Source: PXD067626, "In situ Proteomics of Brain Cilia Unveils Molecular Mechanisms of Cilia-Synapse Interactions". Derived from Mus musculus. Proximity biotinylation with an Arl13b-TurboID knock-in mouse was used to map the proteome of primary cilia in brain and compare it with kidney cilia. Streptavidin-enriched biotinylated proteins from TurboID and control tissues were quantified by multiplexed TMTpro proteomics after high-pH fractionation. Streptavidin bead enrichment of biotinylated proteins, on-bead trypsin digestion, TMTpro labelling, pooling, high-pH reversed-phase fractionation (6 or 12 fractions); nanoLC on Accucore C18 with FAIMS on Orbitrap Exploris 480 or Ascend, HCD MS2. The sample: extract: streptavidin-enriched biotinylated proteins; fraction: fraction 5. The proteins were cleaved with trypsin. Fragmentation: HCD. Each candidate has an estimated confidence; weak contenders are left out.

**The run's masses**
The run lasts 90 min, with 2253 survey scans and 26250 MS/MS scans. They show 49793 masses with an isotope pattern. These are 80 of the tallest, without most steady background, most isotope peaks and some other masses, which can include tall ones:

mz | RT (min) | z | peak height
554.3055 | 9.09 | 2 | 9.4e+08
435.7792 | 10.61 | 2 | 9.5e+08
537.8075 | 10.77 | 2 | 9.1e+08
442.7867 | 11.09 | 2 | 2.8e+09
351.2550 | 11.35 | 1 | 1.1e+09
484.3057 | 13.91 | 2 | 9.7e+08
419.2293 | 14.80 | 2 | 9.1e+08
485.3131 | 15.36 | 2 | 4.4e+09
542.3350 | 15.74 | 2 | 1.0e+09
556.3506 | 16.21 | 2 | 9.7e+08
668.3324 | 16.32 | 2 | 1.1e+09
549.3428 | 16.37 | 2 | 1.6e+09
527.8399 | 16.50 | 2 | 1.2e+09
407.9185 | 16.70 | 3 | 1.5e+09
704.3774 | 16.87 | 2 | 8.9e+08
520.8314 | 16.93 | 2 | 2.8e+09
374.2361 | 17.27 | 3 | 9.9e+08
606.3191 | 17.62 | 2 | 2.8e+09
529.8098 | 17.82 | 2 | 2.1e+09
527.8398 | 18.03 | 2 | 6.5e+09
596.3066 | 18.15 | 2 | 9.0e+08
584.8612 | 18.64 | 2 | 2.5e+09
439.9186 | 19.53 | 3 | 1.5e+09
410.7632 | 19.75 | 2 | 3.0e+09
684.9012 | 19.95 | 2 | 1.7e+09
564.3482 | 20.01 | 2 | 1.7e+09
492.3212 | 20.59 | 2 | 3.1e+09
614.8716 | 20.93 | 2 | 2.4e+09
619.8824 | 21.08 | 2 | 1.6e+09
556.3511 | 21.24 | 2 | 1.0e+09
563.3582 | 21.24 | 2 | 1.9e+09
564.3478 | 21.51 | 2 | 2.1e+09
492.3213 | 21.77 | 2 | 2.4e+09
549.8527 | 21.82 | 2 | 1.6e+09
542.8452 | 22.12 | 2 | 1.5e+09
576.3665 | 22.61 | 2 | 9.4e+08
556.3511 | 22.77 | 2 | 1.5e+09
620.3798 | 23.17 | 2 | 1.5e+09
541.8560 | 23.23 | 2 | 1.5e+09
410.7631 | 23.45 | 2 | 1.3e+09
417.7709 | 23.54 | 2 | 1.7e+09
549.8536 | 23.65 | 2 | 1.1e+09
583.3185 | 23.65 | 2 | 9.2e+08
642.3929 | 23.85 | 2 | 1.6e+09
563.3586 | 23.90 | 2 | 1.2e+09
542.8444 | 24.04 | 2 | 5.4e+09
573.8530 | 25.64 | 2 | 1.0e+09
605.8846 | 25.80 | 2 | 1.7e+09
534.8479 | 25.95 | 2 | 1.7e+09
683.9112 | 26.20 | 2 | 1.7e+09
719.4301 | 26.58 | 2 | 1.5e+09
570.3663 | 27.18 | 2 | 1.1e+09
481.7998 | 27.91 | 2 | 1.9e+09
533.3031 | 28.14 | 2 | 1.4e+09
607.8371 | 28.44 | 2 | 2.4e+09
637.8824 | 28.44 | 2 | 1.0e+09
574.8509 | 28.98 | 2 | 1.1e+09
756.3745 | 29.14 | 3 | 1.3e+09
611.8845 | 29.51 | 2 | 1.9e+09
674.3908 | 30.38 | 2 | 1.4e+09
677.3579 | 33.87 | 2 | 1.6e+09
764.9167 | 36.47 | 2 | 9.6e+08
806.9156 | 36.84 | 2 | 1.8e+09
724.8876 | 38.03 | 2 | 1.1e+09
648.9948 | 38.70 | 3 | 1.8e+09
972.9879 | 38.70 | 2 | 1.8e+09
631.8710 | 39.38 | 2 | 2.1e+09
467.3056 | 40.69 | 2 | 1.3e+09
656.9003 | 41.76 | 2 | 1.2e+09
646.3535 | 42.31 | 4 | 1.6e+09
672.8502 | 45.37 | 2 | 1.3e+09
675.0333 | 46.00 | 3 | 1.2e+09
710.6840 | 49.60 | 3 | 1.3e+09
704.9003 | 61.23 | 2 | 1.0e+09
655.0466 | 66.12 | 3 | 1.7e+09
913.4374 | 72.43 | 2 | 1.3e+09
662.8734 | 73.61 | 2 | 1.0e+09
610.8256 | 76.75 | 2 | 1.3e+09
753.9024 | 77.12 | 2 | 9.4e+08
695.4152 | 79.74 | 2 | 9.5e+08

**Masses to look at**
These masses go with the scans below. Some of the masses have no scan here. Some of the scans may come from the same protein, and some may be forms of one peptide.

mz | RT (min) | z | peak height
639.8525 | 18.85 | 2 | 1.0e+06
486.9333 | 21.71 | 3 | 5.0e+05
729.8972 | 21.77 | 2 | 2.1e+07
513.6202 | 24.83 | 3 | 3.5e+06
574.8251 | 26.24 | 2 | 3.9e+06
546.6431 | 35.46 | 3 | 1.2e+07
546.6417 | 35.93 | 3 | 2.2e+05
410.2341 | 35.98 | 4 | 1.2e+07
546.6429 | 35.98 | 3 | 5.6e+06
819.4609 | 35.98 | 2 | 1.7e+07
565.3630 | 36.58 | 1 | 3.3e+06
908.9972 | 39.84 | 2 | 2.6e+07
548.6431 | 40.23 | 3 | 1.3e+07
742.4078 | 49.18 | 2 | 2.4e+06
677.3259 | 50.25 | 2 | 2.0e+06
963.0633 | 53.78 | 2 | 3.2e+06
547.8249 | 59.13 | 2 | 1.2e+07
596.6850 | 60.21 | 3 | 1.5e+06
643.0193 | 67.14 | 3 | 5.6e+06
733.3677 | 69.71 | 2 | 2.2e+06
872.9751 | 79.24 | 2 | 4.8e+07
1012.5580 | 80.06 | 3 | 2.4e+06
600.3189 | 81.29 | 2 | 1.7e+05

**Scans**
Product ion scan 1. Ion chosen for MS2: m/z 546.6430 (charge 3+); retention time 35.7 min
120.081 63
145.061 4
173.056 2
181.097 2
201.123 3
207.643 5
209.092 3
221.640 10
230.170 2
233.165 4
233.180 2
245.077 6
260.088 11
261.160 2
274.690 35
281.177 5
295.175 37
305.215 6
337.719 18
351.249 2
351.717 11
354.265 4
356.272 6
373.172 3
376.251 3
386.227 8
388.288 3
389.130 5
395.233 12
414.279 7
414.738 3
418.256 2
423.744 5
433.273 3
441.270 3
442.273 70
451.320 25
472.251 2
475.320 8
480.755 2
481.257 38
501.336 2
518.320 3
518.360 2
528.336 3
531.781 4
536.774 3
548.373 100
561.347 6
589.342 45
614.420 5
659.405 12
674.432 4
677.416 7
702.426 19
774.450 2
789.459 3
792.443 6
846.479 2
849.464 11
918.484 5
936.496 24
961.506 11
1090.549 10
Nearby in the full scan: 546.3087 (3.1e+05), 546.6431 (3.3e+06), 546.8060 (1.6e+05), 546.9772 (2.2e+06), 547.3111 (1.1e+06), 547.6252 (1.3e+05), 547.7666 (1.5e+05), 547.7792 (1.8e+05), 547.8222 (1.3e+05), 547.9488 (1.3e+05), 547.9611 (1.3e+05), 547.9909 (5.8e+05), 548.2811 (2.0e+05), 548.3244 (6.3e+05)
Ion assignments: {"y(1) +K(tmtpro)": 451.320, "y(2) +P": 548.373, "y(2)++": 274.690, "y(3) +E": 677.416, "y(4) +D": 792.443, "y(5) +G": 849.464, "y(6) +S": 936.496, "b(1) +(tmtpro)-H": 442.273, "b(1)++": 221.640, "b(2) +F": 589.342, "b(2)++": 295.175, "b(3) +I": 702.426, "b(3)++": 351.717, "b(4) +S": 789.459, "b(4)++": 395.233, "b(5) +G": 846.479, "b(5)++": 423.744, "b(6) +D": 961.506, "b(6)++": 481.257, "b(7) +E": 1090.549, "y(3)-H2O": 659.405, "y(6)-H2O": 918.484, "b(4)-H2O++": 386.227, "b(5)-H2O++": 414.738, "b(6)-H2O++": 472.251, "b(7)-H2O++": 536.774, "a(1)": 414.279, "a(2)": 561.347, "a(3)": 674.432, "int SG": 145.061, "int GD": 173.056, "int IS": 201.123, "int FI-CO": 233.165, "int DE": 245.077, "int SGD": 260.088, "int FI": 261.160, "int ISGD": 373.172, "int SGDE": 389.130, "immonium F": 120.081, "whole tag": 305.215}
Putative peptide: (tmtpro)-HFISGDEPK(tmtpro)
How sure: 0.99
Source protein: 2',3'-cyclic-nucleotide 3'-phosphodiesterase (Cnp, P16330)

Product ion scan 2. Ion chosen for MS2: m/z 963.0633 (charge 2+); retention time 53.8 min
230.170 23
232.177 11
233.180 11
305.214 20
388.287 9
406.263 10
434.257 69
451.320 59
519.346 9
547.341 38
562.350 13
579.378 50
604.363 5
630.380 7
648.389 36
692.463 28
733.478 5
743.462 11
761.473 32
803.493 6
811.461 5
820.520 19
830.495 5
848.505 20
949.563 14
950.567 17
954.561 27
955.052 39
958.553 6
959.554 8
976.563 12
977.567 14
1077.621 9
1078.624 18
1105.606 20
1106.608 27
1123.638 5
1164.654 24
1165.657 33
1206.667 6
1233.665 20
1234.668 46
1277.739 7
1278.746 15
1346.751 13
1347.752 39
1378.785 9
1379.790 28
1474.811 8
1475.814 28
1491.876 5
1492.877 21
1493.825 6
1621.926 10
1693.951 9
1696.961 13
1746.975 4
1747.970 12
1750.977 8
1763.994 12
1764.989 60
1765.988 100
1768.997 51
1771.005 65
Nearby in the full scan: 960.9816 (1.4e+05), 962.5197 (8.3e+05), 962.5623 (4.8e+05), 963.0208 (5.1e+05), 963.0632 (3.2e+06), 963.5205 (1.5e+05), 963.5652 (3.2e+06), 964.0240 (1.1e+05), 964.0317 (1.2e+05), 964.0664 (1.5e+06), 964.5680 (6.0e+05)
Ion assignments: {"y(1) +K(tmtpro)": 451.320, "y(2) +Q": 579.378, "y(3) +I": 692.463, "y(4) +Q": 820.520, "y(5) +E": 949.563, "y(6) +Q": 1077.621, "y(7) +S": 1164.654, "y(8) +L": 1277.739, "y(9) +T": 1378.785, "y(10) +I": 1491.876, "b(1) +(tmtpro)-E": 434.257, "b(2) +I": 547.341, "b(3) +T": 648.389, "b(4) +L": 761.473, "b(5) +S": 848.505, "b(6) +Q": 976.563, "b(7) +E": 1105.606, "b(8) +Q": 1233.665, "b(9) +I": 1346.751, "b(10) +Q": 1474.811, "y(2)-NH3": 562.350, "y(4)-NH3": 803.493, "b(3)-H2O": 630.380, "b(4)-H2O": 743.462, "b(5)-H2O": 830.495, "b(6)-H2O": 958.553, "a(1)": 406.263, "a(2)": 519.346, "a(4)": 733.478, "whole tag": 305.214, "y(5) iso1": 950.567, "b(6) iso1": 977.567, "b(7) iso1": 1106.608, "y(7) iso1": 1165.657}
Putative peptide: (tmtpro)-EITLSQEQIQK(tmtpro)
How sure: 0.99
Source protein: Reticulon-1 (Rtn1, Q8K0T0)

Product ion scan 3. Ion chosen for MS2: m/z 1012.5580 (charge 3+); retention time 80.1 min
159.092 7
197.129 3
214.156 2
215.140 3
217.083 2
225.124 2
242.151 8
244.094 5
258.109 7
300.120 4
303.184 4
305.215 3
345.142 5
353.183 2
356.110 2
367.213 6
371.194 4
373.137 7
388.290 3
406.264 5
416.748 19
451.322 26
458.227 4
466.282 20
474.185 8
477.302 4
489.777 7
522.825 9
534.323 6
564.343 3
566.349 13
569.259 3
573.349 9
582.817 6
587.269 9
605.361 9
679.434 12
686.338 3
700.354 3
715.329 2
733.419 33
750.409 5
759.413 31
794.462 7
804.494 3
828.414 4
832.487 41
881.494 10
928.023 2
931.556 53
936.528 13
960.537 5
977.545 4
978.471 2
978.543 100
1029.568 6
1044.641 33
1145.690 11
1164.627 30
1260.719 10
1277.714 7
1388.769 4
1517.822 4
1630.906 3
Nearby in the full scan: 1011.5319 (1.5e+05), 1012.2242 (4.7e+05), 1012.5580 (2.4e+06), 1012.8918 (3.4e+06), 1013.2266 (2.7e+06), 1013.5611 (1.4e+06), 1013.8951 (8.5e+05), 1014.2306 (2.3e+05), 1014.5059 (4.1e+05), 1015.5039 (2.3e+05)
Ion assignments: {"y(1) +K(tmtpro)": 451.322, "y(2) +D": 566.349, "y(3) +L": 679.434, "y(4) +D": 794.462, "y(5) +S": 881.494, "y(6) +P": 978.543, "y(6)++": 489.777, "y(7) +W": 1164.627, "y(7)++": 582.817, "y(8) +L": 1277.714, "b(1) +(tmtpro)-T": 406.264, "b(2) +A": 477.302, "b(3) +G": 534.323, "b(4) +A": 605.361, "b(5) +Q": 733.419, "b(6) +V": 832.487, "b(7) +V": 931.556, "b(8) +L": 1044.641, "b(9) +T": 1145.690, "b(10) +D": 1260.719, "b(11) +Q": 1388.769, "b(12) +E": 1517.822, "b(13) +L": 1630.906, "y(6)-H2O": 960.537, "a(6)": 804.494, "int LT-H2O": 197.129, "int LQ-CO": 214.156, "int LT": 215.140, "int TD": 217.083, "int LQ": 242.151, "int DQ": 244.094, "int QE": 258.109, "int PSD": 300.120, "int TDQ": 345.142, "int QEL-H2O": 353.183, "int QEL": 371.194, "int DQE": 373.137, "int LTDQ": 458.227, "int TDQE": 474.185, "immonium W": 159.092, "whole tag": 305.215}
Putative peptide: (tmtpro)-TAGAQVVLTDQELQLWPSDLDK(tmtpro)
How sure: 0.99
Source protein: 2',3'-cyclic-nucleotide 3'-phosphodiesterase (Cnp, P16330)

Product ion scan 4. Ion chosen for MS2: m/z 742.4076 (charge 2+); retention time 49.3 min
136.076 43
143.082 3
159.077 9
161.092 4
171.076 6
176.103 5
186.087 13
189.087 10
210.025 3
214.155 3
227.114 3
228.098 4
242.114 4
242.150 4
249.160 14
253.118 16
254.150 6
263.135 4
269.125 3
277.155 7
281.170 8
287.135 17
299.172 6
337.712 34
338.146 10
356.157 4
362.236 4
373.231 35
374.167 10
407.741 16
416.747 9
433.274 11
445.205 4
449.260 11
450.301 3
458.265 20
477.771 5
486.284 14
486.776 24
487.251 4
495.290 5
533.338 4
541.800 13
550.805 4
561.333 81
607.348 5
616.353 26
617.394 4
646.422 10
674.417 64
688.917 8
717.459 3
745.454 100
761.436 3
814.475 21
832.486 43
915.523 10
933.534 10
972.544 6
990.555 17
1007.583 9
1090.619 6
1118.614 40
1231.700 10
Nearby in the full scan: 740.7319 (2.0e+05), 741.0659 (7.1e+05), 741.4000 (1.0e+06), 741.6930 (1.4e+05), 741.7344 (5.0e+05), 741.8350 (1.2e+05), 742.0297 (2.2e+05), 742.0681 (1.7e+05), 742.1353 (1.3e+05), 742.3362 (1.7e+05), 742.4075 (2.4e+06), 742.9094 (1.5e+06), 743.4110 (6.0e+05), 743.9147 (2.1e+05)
Ion assignments: {"y(2) +YA": 253.118, "b(1) +(tmtpro)-G": 362.236, "b(2) +A": 433.274, "b(3) +Q": 561.333, "b(4) +I": 674.417, "b(5) +A": 745.454, "b(6) +S": 832.486, "b(7) +T": 933.534, "b(8) +G": 990.555, "b(9) +Q": 1118.614, "b(10) +L": 1231.700, "b(6)-H2O": 814.475, "b(7)-H2O": 915.523, "b(8)-H2O": 972.544, "a(3)": 533.338, "a(4)": 646.422, "a(5)": 717.459, "a(9)": 1090.619, "int AS": 159.077, "int ST-CO": 161.092, "int ST-H2O": 171.076, "int GQ": 186.087, "int ST": 189.087, "int QI-CO": 214.155, "int QI": 242.150, "int LY-CO": 249.160, "int TGQ-H2O": 269.125, "int LY": 277.155, "int TGQ": 287.135, "int GQL": 299.172, "int STGQ": 374.167, "immonium Y": 136.076}
Putative peptide: (tmtpro)-GAQIASTGQLYA
How sure: 0.99
Source protein: Brevican core protein (Bcan, Q61361)

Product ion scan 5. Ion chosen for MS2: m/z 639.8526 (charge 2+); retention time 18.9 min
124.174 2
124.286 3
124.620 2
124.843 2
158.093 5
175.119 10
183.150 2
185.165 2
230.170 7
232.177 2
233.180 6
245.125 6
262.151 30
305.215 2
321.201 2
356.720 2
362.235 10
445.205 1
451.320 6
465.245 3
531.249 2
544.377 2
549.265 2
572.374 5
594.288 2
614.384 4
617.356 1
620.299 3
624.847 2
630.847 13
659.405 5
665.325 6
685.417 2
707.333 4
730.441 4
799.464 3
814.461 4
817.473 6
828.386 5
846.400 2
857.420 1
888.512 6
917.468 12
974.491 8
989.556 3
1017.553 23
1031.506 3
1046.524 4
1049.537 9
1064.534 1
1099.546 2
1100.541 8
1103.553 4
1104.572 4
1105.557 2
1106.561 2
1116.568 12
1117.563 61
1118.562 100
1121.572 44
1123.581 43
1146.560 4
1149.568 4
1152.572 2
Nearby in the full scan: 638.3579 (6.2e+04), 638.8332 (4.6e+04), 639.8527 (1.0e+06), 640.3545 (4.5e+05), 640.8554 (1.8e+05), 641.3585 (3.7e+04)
Ion assignments: {"y(1) +R": 175.119, "y(2) +S": 262.151, "y(5) +SAE": 549.265, "y(6) +A": 620.299, "y(7) +S": 707.333, "y(9) +PL": 917.468, "b(1) +(tmtpro)-G": 362.235, "b(3) +PL": 572.374, "b(4) +S": 659.405, "b(5) +A": 730.441, "b(6) +S": 817.473, "b(7) +A": 888.512, "b(8) +E": 1017.553, "y(1)-NH3": 158.093, "y(2)-NH3": 245.125, "y(4)-NH3": 445.205, "y(5)-H2O": 531.249, "b(6)-H2O": 799.464, "a(3)": 544.377, "a(8)": 989.556, "precursor-H2O++": 630.847, "whole tag": 305.215}
Putative peptide: (tmtpro)-GPLSASAESR
How sure: 0.99
Source protein: Small ribosomal subunit protein uS9m (Mrps9, Q9D7N3)

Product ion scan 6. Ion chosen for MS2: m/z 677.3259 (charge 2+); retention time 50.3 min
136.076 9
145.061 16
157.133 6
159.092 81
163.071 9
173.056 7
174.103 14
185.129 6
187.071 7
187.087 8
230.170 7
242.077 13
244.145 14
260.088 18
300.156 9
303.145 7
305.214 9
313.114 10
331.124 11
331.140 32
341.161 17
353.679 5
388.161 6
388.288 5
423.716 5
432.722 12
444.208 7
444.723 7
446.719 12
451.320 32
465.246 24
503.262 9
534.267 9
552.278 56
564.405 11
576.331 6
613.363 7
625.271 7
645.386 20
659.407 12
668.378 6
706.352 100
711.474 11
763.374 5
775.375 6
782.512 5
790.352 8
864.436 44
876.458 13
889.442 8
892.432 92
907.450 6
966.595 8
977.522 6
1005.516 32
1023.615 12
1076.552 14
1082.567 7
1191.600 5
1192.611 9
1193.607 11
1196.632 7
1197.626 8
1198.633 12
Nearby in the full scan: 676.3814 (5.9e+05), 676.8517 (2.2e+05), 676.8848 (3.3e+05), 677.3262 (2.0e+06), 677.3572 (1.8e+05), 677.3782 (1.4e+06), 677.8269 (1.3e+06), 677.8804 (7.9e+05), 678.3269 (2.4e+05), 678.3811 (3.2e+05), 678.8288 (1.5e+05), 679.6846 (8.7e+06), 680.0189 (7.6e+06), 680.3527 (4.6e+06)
Ion assignments: {"y(2) +GS": 163.071, "b(1) +(tmtpro)-C(cam)": 465.246, "b(2) +S": 552.278, "b(4) +PG": 706.352, "b(5) +W": 892.432, "b(6) +L": 1005.516, "b(7) +A": 1076.552, "y(2)-H2O": 145.061, "y(3)-H2O": 260.088, "y(4)-H2O": 331.124, "y(5)-H2O": 444.208, "b(2)-H2O": 534.267, "a(5)": 864.436, "a(6)": 977.522, "int LA-CO": 157.133, "int DG": 173.056, "int LA": 185.129, "int AD": 187.071, "int LAD": 300.156, "int PGW": 341.161, "immonium W": 159.092, "whole tag": 305.214}
Putative peptide: (tmtpro)-C(cam)SPGWLADGS
How sure: 0.99
Source protein: Brevican core protein (Bcan, Q61361)

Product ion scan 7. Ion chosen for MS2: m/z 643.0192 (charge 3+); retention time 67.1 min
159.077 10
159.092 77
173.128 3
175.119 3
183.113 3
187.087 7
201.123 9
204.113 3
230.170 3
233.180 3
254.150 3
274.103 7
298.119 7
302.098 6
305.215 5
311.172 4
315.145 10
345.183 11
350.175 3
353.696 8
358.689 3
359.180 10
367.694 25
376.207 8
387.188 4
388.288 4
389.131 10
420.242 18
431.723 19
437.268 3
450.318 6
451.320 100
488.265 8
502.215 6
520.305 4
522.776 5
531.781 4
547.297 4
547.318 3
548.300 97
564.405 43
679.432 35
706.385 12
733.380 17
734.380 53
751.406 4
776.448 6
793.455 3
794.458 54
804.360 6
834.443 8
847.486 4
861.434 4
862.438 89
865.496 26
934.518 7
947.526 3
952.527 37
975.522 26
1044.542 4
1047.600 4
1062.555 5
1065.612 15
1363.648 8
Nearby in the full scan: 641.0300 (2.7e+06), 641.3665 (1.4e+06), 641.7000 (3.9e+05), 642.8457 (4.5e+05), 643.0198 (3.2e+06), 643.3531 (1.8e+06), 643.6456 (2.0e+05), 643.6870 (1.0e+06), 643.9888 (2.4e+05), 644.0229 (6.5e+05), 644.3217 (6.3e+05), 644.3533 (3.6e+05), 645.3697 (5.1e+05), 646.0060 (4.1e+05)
Ion assignments: {"y(1) +K(tmtpro)": 451.320, "y(2) +L": 564.405, "y(3) +D": 679.432, "y(4) +D": 794.458, "y(5) +A": 865.496, "y(6) +S": 952.527, "y(7) +L": 1065.612, "b(1) +(tmtpro)-N(deam)": 420.242, "b(2) +Q": 548.300, "b(3) +W": 734.380, "b(4) +Q": 862.438, "b(5) +L": 975.522, "b(6) +S": 1062.555, "b(9) +ADD": 1363.648, "y(4)-H2O": 776.448, "y(5)-H2O": 847.486, "y(6)-H2O": 934.518, "y(7)-H2O": 1047.600, "b(6)-H2O": 1044.542, "a(2)": 520.305, "a(3)": 706.385, "a(4)": 834.443, "a(5)": 947.526, "int SA": 159.077, "int LS-CO": 173.128, "int LS-H2O": 183.113, "int LS": 201.123, "int SAD": 274.103, "int ADD": 302.098, "int QW": 315.145, "int LSAD": 387.188, "int SADD": 389.131, "immonium W": 159.092, "whole tag": 305.215}
Putative peptide: (tmtpro)-N(deam)QWQLSADDLK(tmtpro)
How sure: 0.99
Source protein: 2',3'-cyclic-nucleotide 3'-phosphodiesterase (Cnp, P16330)

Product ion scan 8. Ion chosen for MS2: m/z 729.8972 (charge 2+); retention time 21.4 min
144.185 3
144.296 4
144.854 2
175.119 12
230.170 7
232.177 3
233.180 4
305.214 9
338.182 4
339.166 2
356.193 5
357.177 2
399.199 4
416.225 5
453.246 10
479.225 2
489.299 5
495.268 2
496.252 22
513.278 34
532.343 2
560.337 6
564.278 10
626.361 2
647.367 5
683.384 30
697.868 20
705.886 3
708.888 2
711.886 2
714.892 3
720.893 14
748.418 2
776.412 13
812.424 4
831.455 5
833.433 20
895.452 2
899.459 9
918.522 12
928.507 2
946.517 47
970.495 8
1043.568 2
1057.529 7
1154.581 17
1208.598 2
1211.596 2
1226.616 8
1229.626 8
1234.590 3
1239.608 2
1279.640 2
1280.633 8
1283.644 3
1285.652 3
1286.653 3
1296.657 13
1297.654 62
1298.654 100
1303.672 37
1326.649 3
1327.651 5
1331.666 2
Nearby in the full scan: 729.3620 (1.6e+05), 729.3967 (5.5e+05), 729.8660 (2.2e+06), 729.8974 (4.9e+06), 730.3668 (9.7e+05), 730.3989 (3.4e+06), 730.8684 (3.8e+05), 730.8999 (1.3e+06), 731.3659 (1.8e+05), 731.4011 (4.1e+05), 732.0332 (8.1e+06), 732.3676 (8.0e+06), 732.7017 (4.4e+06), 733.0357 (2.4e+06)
Ion assignments: {"y(1) +R": 175.119, "y(4) +PGS": 416.225, "y(5) +P": 513.278, "y(6) +L": 626.361, "y(7) +G": 683.384, "y(8) +E": 812.424, "y(9) +S": 899.459, "y(10) +A": 970.495, "y(11) +S": 1057.529, "b(2) +(tmtpro)-PS": 489.299, "b(3) +A": 560.337, "b(4) +S": 647.367, "b(5) +E": 776.412, "b(6) +G": 833.433, "b(7) +L": 946.517, "b(8) +P": 1043.568, "y(4)-NH3": 399.199, "y(5)-H2O": 495.268, "y(5)-NH3": 496.252, "b(7)-H2O": 928.507, "a(3)": 532.343, "a(5)": 748.418, "a(7)": 918.522, "precursor-H2O++": 720.893, "int PPGS": 339.166, "whole tag": 305.214}
Putative peptide: (tmtpro)-PSASEGLPPGSR
How sure: 0.99
Source protein: 2',3'-cyclic-nucleotide 3'-phosphodiesterase (Cnp, P16330)

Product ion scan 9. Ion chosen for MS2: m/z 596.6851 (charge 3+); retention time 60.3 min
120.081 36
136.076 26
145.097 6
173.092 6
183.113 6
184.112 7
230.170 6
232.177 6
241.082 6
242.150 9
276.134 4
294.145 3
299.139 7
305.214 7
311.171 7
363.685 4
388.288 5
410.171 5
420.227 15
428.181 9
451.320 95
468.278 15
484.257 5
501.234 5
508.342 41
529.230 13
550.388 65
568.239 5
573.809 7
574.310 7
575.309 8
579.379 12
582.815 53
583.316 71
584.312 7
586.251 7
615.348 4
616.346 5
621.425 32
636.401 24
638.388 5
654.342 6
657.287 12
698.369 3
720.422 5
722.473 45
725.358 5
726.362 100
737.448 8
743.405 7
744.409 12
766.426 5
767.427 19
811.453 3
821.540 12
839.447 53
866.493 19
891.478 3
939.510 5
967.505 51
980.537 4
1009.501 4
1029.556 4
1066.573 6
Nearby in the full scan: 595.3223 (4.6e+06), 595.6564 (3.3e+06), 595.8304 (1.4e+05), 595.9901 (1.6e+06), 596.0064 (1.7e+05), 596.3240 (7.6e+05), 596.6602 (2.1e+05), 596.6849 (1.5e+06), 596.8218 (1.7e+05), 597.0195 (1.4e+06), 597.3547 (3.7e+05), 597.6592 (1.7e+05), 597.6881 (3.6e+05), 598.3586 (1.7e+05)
Ion assignments: {"y(1) +K(tmtpro)": 451.320, "y(2) +V": 550.388, "y(3) +A": 621.425, "y(4) +T": 722.473, "y(5) +V": 821.540, "b(1) +(tmtpro)-Y": 468.278, "b(3) +EE": 726.362, "b(4) +L": 839.447, "b(5) +Q": 967.505, "b(6) +V": 1066.573, "a(3)": 698.369, "a(4)": 811.453, "a(5)": 939.510, "int TA-CO": 145.097, "int TA": 173.092, "int LQ": 242.150, "immonium Y": 136.076, "whole tag": 305.214}
Putative peptide: (tmtpro)-YEELQVTAVK(tmtpro)
How sure: 0.99
Source protein: Keratin, type II cytoskeletal 2 epidermal (Krt2, Q3TTY5) (or a close relative), a common contaminant

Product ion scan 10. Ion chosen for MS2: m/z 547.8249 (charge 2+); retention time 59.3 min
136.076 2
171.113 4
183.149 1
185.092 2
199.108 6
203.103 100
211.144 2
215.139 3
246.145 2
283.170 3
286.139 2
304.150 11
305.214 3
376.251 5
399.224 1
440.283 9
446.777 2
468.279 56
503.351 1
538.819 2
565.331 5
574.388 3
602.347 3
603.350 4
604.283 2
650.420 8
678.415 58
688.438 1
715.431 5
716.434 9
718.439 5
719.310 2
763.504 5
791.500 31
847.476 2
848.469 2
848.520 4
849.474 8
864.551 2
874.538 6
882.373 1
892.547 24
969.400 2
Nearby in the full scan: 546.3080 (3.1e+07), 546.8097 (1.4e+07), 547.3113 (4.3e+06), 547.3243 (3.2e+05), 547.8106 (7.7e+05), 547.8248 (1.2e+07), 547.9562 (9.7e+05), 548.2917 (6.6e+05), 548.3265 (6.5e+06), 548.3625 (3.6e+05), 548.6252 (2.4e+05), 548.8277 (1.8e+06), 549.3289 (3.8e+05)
Ion assignments: {"y(2) +PS": 203.103, "y(3) +T": 304.150, "b(1) +(tmtpro)-Y": 468.279, "b(2) +P": 565.331, "b(3) +I": 678.415, "b(4) +I": 791.500, "b(5) +T": 892.547, "y(2)-H2O": 185.092, "y(3)-H2O": 286.139, "y(4)-H2O": 399.224, "b(5)-H2O": 874.538, "a(1)": 440.283, "a(3)": 650.420, "a(4)": 763.504, "a(5)": 864.551, "precursor-H2O++": 538.819, "int TP-CO": 171.113, "int PI-CO": 183.149, "int TP": 199.108, "int PI": 211.144, "int IT": 215.139, "immonium Y": 136.076, "whole tag": 305.214}
Putative peptide: (tmtpro)-YPIITPS
How sure: 0.98
Source protein: Brevican core protein (Bcan, Q61361)

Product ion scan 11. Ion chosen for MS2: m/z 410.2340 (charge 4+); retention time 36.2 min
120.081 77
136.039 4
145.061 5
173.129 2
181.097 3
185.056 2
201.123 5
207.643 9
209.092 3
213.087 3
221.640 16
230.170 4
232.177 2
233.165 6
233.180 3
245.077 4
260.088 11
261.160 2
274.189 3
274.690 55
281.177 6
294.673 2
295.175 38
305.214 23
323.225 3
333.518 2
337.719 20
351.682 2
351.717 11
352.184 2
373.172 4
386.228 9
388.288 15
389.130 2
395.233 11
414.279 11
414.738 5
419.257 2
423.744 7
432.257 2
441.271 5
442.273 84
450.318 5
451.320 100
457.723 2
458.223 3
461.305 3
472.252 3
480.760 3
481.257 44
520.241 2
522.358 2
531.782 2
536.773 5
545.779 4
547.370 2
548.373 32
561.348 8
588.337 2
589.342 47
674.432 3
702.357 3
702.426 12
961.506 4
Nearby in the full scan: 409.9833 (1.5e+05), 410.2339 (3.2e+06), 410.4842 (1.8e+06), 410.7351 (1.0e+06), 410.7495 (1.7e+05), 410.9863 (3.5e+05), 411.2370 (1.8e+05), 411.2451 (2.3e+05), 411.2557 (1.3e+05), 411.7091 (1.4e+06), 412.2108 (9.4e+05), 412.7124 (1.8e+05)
The same neutral mass as scan 1, in a different charge state and at about the same time. Shared peaks include that scan's b(3)++, b(4)++, b(5)++, b(6), b(6)++, y(1), y(2) and y(2)++.
Ion assignments: {"y(1) +K(tmtpro)": 451.320, "y(2) +P": 548.373, "y(2)++": 274.690, "b(1) +(tmtpro)-H": 442.273, "b(1)++": 221.640, "b(2) +F": 589.342, "b(2)++": 295.175, "b(3) +I": 702.426, "b(3)++": 351.717, "b(4)++ +S": 395.233, "b(5)++ +G": 423.744, "b(6) +D": 961.506, "b(6)++": 481.257, "b(7)++ +E": 545.779, "b(4)-H2O++": 386.228, "b(5)-H2O++": 414.738, "b(6)-H2O++": 472.252, "b(7)-H2O++": 536.773, "a(1)": 414.279, "a(2)": 561.348, "a(3)": 674.432, "int SG": 145.061, "int IS-CO": 173.129, "int IS": 201.123, "int FI-CO": 233.165, "int DE": 245.077, "int SGD": 260.088, "int FI": 261.160, "int ISGD": 373.172, "int SGDE": 389.130, "immonium F": 120.081, "whole tag": 305.214}
Putative peptide: (tmtpro)-HFISGDEPK(tmtpro)
How sure: 0.99
Source protein: 2',3'-cyclic-nucleotide 3'-phosphodiesterase (Cnp, P16330)

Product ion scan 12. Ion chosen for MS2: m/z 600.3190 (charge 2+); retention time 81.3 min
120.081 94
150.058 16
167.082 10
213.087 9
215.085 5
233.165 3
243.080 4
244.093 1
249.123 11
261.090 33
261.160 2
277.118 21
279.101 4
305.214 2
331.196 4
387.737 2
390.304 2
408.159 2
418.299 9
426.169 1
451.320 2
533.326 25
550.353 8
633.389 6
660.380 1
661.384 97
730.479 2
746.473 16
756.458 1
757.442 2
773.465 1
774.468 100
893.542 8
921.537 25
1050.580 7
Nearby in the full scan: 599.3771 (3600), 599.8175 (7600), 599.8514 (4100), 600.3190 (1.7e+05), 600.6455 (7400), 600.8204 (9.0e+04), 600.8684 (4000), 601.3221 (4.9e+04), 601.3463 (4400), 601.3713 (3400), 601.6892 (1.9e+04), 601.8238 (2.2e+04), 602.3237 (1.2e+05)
Ion assignments: {"y(1) +M": 150.058, "y(2) +E": 279.101, "y(3) +F": 426.169, "b(1) +(tmtpro)-L": 418.299, "b(2) +D": 533.326, "b(3) +Q": 661.384, "b(4) +L": 774.468, "b(5) +F": 921.537, "b(6) +E": 1050.580, "y(2)-H2O": 261.090, "y(3)-H2O": 408.159, "b(4)-H2O": 756.458, "b(4)-NH3": 757.442, "a(1)": 390.304, "a(3)": 633.389, "a(4)": 746.473, "a(5)": 893.542, "int LF-CO": 233.165, "int DQ": 244.093, "int FE-CO": 249.123, "int LF": 261.160, "int FE": 277.118, "immonium F": 120.081, "whole tag": 305.214}
Putative peptide: (tmtpro)-LDQLFEM
How sure: 0.99
Source protein: 2',3'-cyclic-nucleotide 3'-phosphodiesterase (Cnp, P16330)

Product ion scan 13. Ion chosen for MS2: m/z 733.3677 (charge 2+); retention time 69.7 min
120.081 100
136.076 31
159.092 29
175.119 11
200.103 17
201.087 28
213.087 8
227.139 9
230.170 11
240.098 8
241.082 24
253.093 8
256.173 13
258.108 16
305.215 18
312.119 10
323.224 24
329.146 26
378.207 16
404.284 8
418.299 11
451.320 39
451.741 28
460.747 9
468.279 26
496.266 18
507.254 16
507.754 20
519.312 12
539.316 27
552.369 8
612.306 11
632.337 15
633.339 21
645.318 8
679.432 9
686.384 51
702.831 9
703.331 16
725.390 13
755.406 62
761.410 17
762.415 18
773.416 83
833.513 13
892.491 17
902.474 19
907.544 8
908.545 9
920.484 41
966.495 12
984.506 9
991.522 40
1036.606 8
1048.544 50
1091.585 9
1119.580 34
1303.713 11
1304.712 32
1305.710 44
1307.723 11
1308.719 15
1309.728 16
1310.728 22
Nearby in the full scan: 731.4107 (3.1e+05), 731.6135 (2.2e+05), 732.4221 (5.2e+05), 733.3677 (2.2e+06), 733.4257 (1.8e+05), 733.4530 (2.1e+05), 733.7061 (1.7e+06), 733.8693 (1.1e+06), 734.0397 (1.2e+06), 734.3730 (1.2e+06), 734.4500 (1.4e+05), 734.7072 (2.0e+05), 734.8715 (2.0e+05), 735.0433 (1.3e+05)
Ion assignments: {"b(1) +(tmtpro)-Y": 468.279, "b(2) +A": 539.316, "b(3) +F": 686.384, "b(4) +S": 773.416, "b(5) +F": 920.484, "b(6) +A": 991.522, "b(7) +G": 1048.544, "b(8) +A": 1119.580, "y(2)-H2O": 201.087, "y(3)-H2O": 329.146, "b(4)-H2O": 755.406, "b(5)-H2O": 902.474, "a(5)": 892.491, "a(8)": 1091.585, "int AQ": 200.103, "int QE-H2O": 240.098, "int QE": 258.108, "immonium F": 120.081, "immonium Y": 136.076, "whole tag": 305.215}
Putative peptide: (tmtpro)-YAFSFAGAQEA
How sure: 0.99
Source protein: Brevican core protein (Bcan, Q61361)

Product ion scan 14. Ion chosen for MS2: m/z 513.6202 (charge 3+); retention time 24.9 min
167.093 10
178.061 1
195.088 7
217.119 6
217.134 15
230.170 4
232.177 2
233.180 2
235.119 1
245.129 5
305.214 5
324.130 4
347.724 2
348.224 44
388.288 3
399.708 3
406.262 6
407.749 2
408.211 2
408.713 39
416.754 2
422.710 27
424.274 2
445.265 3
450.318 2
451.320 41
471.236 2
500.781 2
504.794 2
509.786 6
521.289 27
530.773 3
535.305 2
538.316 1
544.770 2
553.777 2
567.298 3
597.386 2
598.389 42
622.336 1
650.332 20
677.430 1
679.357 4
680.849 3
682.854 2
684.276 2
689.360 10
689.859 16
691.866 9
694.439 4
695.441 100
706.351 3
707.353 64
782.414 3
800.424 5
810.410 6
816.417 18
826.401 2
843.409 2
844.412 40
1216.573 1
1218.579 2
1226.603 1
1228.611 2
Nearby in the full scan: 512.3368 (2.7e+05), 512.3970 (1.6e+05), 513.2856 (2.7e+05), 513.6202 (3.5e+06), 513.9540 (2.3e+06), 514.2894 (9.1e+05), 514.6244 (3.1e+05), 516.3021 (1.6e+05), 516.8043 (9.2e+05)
Ion assignments: {"y(1) +K(tmtpro)": 451.320, "y(2) +F": 598.389, "y(3) +P": 695.441, "y(3)++": 348.224, "y(4)++ +H": 416.754, "y(5)++ +G": 445.265, "y(6)++ +E": 509.786, "y(7)++ +D": 567.298, "b(1) +(tmtpro)-T": 406.262, "b(2) +D": 521.289, "b(3) +E": 650.332, "b(4) +G": 707.353, "b(5) +H": 844.412, "b(5)++": 422.710, "b(6)++ +P": 471.236, "b(7)++ +F": 544.770, "y(3)-H2O": 677.430, "y(6)-H2O++": 500.781, "b(5)-H2O": 826.401, "a(3)": 622.336, "a(4)": 679.357, "a(5)": 816.417, "int GH-CO": 167.093, "int GH": 195.088, "int PF-CO": 217.134, "int HP": 235.119, "int PF": 245.129, "int EGH": 324.130, "whole tag": 305.214}
Putative peptide: (tmtpro)-TDEGHPFK(tmtpro)
How sure: 0.99
Source protein: Reticulon-1 (Rtn1, Q8K0T0)

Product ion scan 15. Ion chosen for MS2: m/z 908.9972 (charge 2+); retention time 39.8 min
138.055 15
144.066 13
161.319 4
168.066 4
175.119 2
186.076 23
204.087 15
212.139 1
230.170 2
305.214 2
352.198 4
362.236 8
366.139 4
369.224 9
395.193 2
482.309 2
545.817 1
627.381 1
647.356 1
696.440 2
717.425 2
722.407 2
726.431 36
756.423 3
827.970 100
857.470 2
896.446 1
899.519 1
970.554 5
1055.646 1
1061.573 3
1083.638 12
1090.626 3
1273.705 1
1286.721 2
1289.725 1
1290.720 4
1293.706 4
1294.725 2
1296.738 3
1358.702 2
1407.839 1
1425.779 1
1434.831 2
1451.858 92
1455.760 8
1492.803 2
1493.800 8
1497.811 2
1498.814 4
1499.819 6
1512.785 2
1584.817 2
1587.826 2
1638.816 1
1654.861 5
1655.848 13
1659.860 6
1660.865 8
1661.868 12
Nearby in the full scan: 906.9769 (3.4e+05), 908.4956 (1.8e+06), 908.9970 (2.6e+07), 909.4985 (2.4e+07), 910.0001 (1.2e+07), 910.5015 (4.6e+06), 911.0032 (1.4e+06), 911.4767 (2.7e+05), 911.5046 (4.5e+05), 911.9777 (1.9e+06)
Ion assignments: {"y(1) +R": 175.119, "y(3) +PP": 369.224, "y(4) +L": 482.309, "y(6) +TL": 696.440, "y(10)": 1090.626, "y(10)++": 545.817, "b(1) +(tmtpro)-G": 362.236, "b(4) +PPA": 627.381, "b(5) +E": 756.423, "b(6) +T": 857.470, "b(7) +L": 970.554, "b(8) +L": 1083.638, "y(3)-NH3": 352.198, "a(8)": 1055.646, "ox HexNAc fragment": 138.055, "ox HexNAc fragment": 144.066, "ox HexNAc-2H2O": 168.066, "ox HexNAc-H2O": 186.076, "ox HexNAc": 204.087, "ox HexHexNAc": 366.139, "Y0++": 726.431, "Y1++": 827.970, "Y0": 1451.858, "int PPAE": 395.193, "whole tag": 305.214}
Putative peptide: (tmtpro)-GPPAET(O-HexNAc1Hex1)LLPPR
How sure: 0.90
Source protein: Brevican core protein (Bcan, Q61361)

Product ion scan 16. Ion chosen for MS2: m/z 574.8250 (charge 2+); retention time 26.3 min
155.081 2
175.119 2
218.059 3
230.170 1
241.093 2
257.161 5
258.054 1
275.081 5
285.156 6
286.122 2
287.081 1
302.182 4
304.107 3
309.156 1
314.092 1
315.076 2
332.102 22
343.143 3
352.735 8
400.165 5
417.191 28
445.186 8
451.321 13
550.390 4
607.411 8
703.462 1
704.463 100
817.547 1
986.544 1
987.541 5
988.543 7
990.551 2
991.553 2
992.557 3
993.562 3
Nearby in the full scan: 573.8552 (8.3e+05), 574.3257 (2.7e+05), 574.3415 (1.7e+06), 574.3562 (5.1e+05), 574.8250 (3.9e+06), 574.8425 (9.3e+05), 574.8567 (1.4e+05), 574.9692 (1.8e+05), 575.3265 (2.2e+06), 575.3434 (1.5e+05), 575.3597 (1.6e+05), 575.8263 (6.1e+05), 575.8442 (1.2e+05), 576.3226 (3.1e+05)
Ion assignments: {"y(1) +K(tmtpro)": 451.321, "y(2) +V": 550.390, "y(3) +G": 607.411, "y(4) +P": 704.463, "y(4)++": 352.735, "y(5) +L": 817.547, "b(2) +C(cam)G": 218.059, "b(3) +G": 275.081, "b(4) +G": 332.102, "b(5) +L": 445.186, "b(4)-H2O": 314.092, "a(4)": 304.107, "a(5)": 417.191, "int PG": 155.081, "int GGGL": 285.156}
Putative peptide: C(cam)GGGLPGVK(tmtpro)
How sure: 0.99
Source protein: Brevican core protein (Bcan, Q61361)

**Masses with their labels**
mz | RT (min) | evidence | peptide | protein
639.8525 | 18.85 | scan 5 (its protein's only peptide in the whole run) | (tmtpro)-GPLSASAESR | Mrps9 (rests on one peptide)
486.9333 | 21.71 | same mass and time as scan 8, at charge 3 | (tmtpro)-PSASEGLPPGSR | Cnp
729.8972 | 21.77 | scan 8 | (tmtpro)-PSASEGLPPGSR | Cnp
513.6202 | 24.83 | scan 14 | (tmtpro)-TDEGHPFK(tmtpro) | Rtn1
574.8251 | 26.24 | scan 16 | C(cam)GGGLPGVK(tmtpro) | Bcan
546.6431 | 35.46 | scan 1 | (tmtpro)-HFISGDEPK(tmtpro) | Cnp
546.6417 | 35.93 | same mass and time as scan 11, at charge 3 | (tmtpro)-HFISGDEPK(tmtpro) | Cnp
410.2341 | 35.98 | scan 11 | (tmtpro)-HFISGDEPK(tmtpro) | Cnp
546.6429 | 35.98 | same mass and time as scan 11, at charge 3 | (tmtpro)-HFISGDEPK(tmtpro) | Cnp
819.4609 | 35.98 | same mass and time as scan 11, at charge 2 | (tmtpro)-HFISGDEPK(tmtpro) | Cnp
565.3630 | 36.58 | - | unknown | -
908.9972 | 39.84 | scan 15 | (tmtpro)-GPPAET(O-HexNAc1Hex1)LLPPR | Bcan
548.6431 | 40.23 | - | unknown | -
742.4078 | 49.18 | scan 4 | (tmtpro)-GAQIASTGQLYA | Bcan
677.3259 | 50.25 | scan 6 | (tmtpro)-C(cam)SPGWLADGS | Bcan
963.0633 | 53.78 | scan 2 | (tmtpro)-EITLSQEQIQK(tmtpro) | Rtn1
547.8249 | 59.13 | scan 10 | (tmtpro)-YPIITPS | Bcan
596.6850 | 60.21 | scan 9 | (tmtpro)-YEELQVTAVK(tmtpro) | Krt2 (or a close relative), a contaminant
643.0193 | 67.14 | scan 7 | (tmtpro)-N(deam)QWQLSADDLK(tmtpro) | Cnp
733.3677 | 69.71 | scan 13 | (tmtpro)-YAFSFAGAQEA | Bcan
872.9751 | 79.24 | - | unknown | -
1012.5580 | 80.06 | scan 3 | (tmtpro)-TAGAQVVLTDQELQLWPSDLDK(tmtpro) | Cnp
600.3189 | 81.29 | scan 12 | (tmtpro)-LDQLFEM | Cnp

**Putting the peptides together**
- Scans 1, 3, 7, 8, 11 and 12: 5 peptides of 2',3'-cyclic-nucleotide 3'-phosphodiesterase (Cnp, P16330). These scans cover residues 130-136, 164-174, 224-232 and 294-327 of its 420 residues.
- Scans 2 and 14: 2 peptides of Reticulon-1 (Rtn1, Q8K0T0). These scans cover residues 655-662 and 668-678 of its 780 residues.
- Scans 4, 6, 10, 13, 15 and 16: 6 peptides of Brevican core protein (Bcan, Q61361). These scans cover residues 167-177, 280-291, 300-309, 312-318, 321-329 and 516-526 of its 883 residues.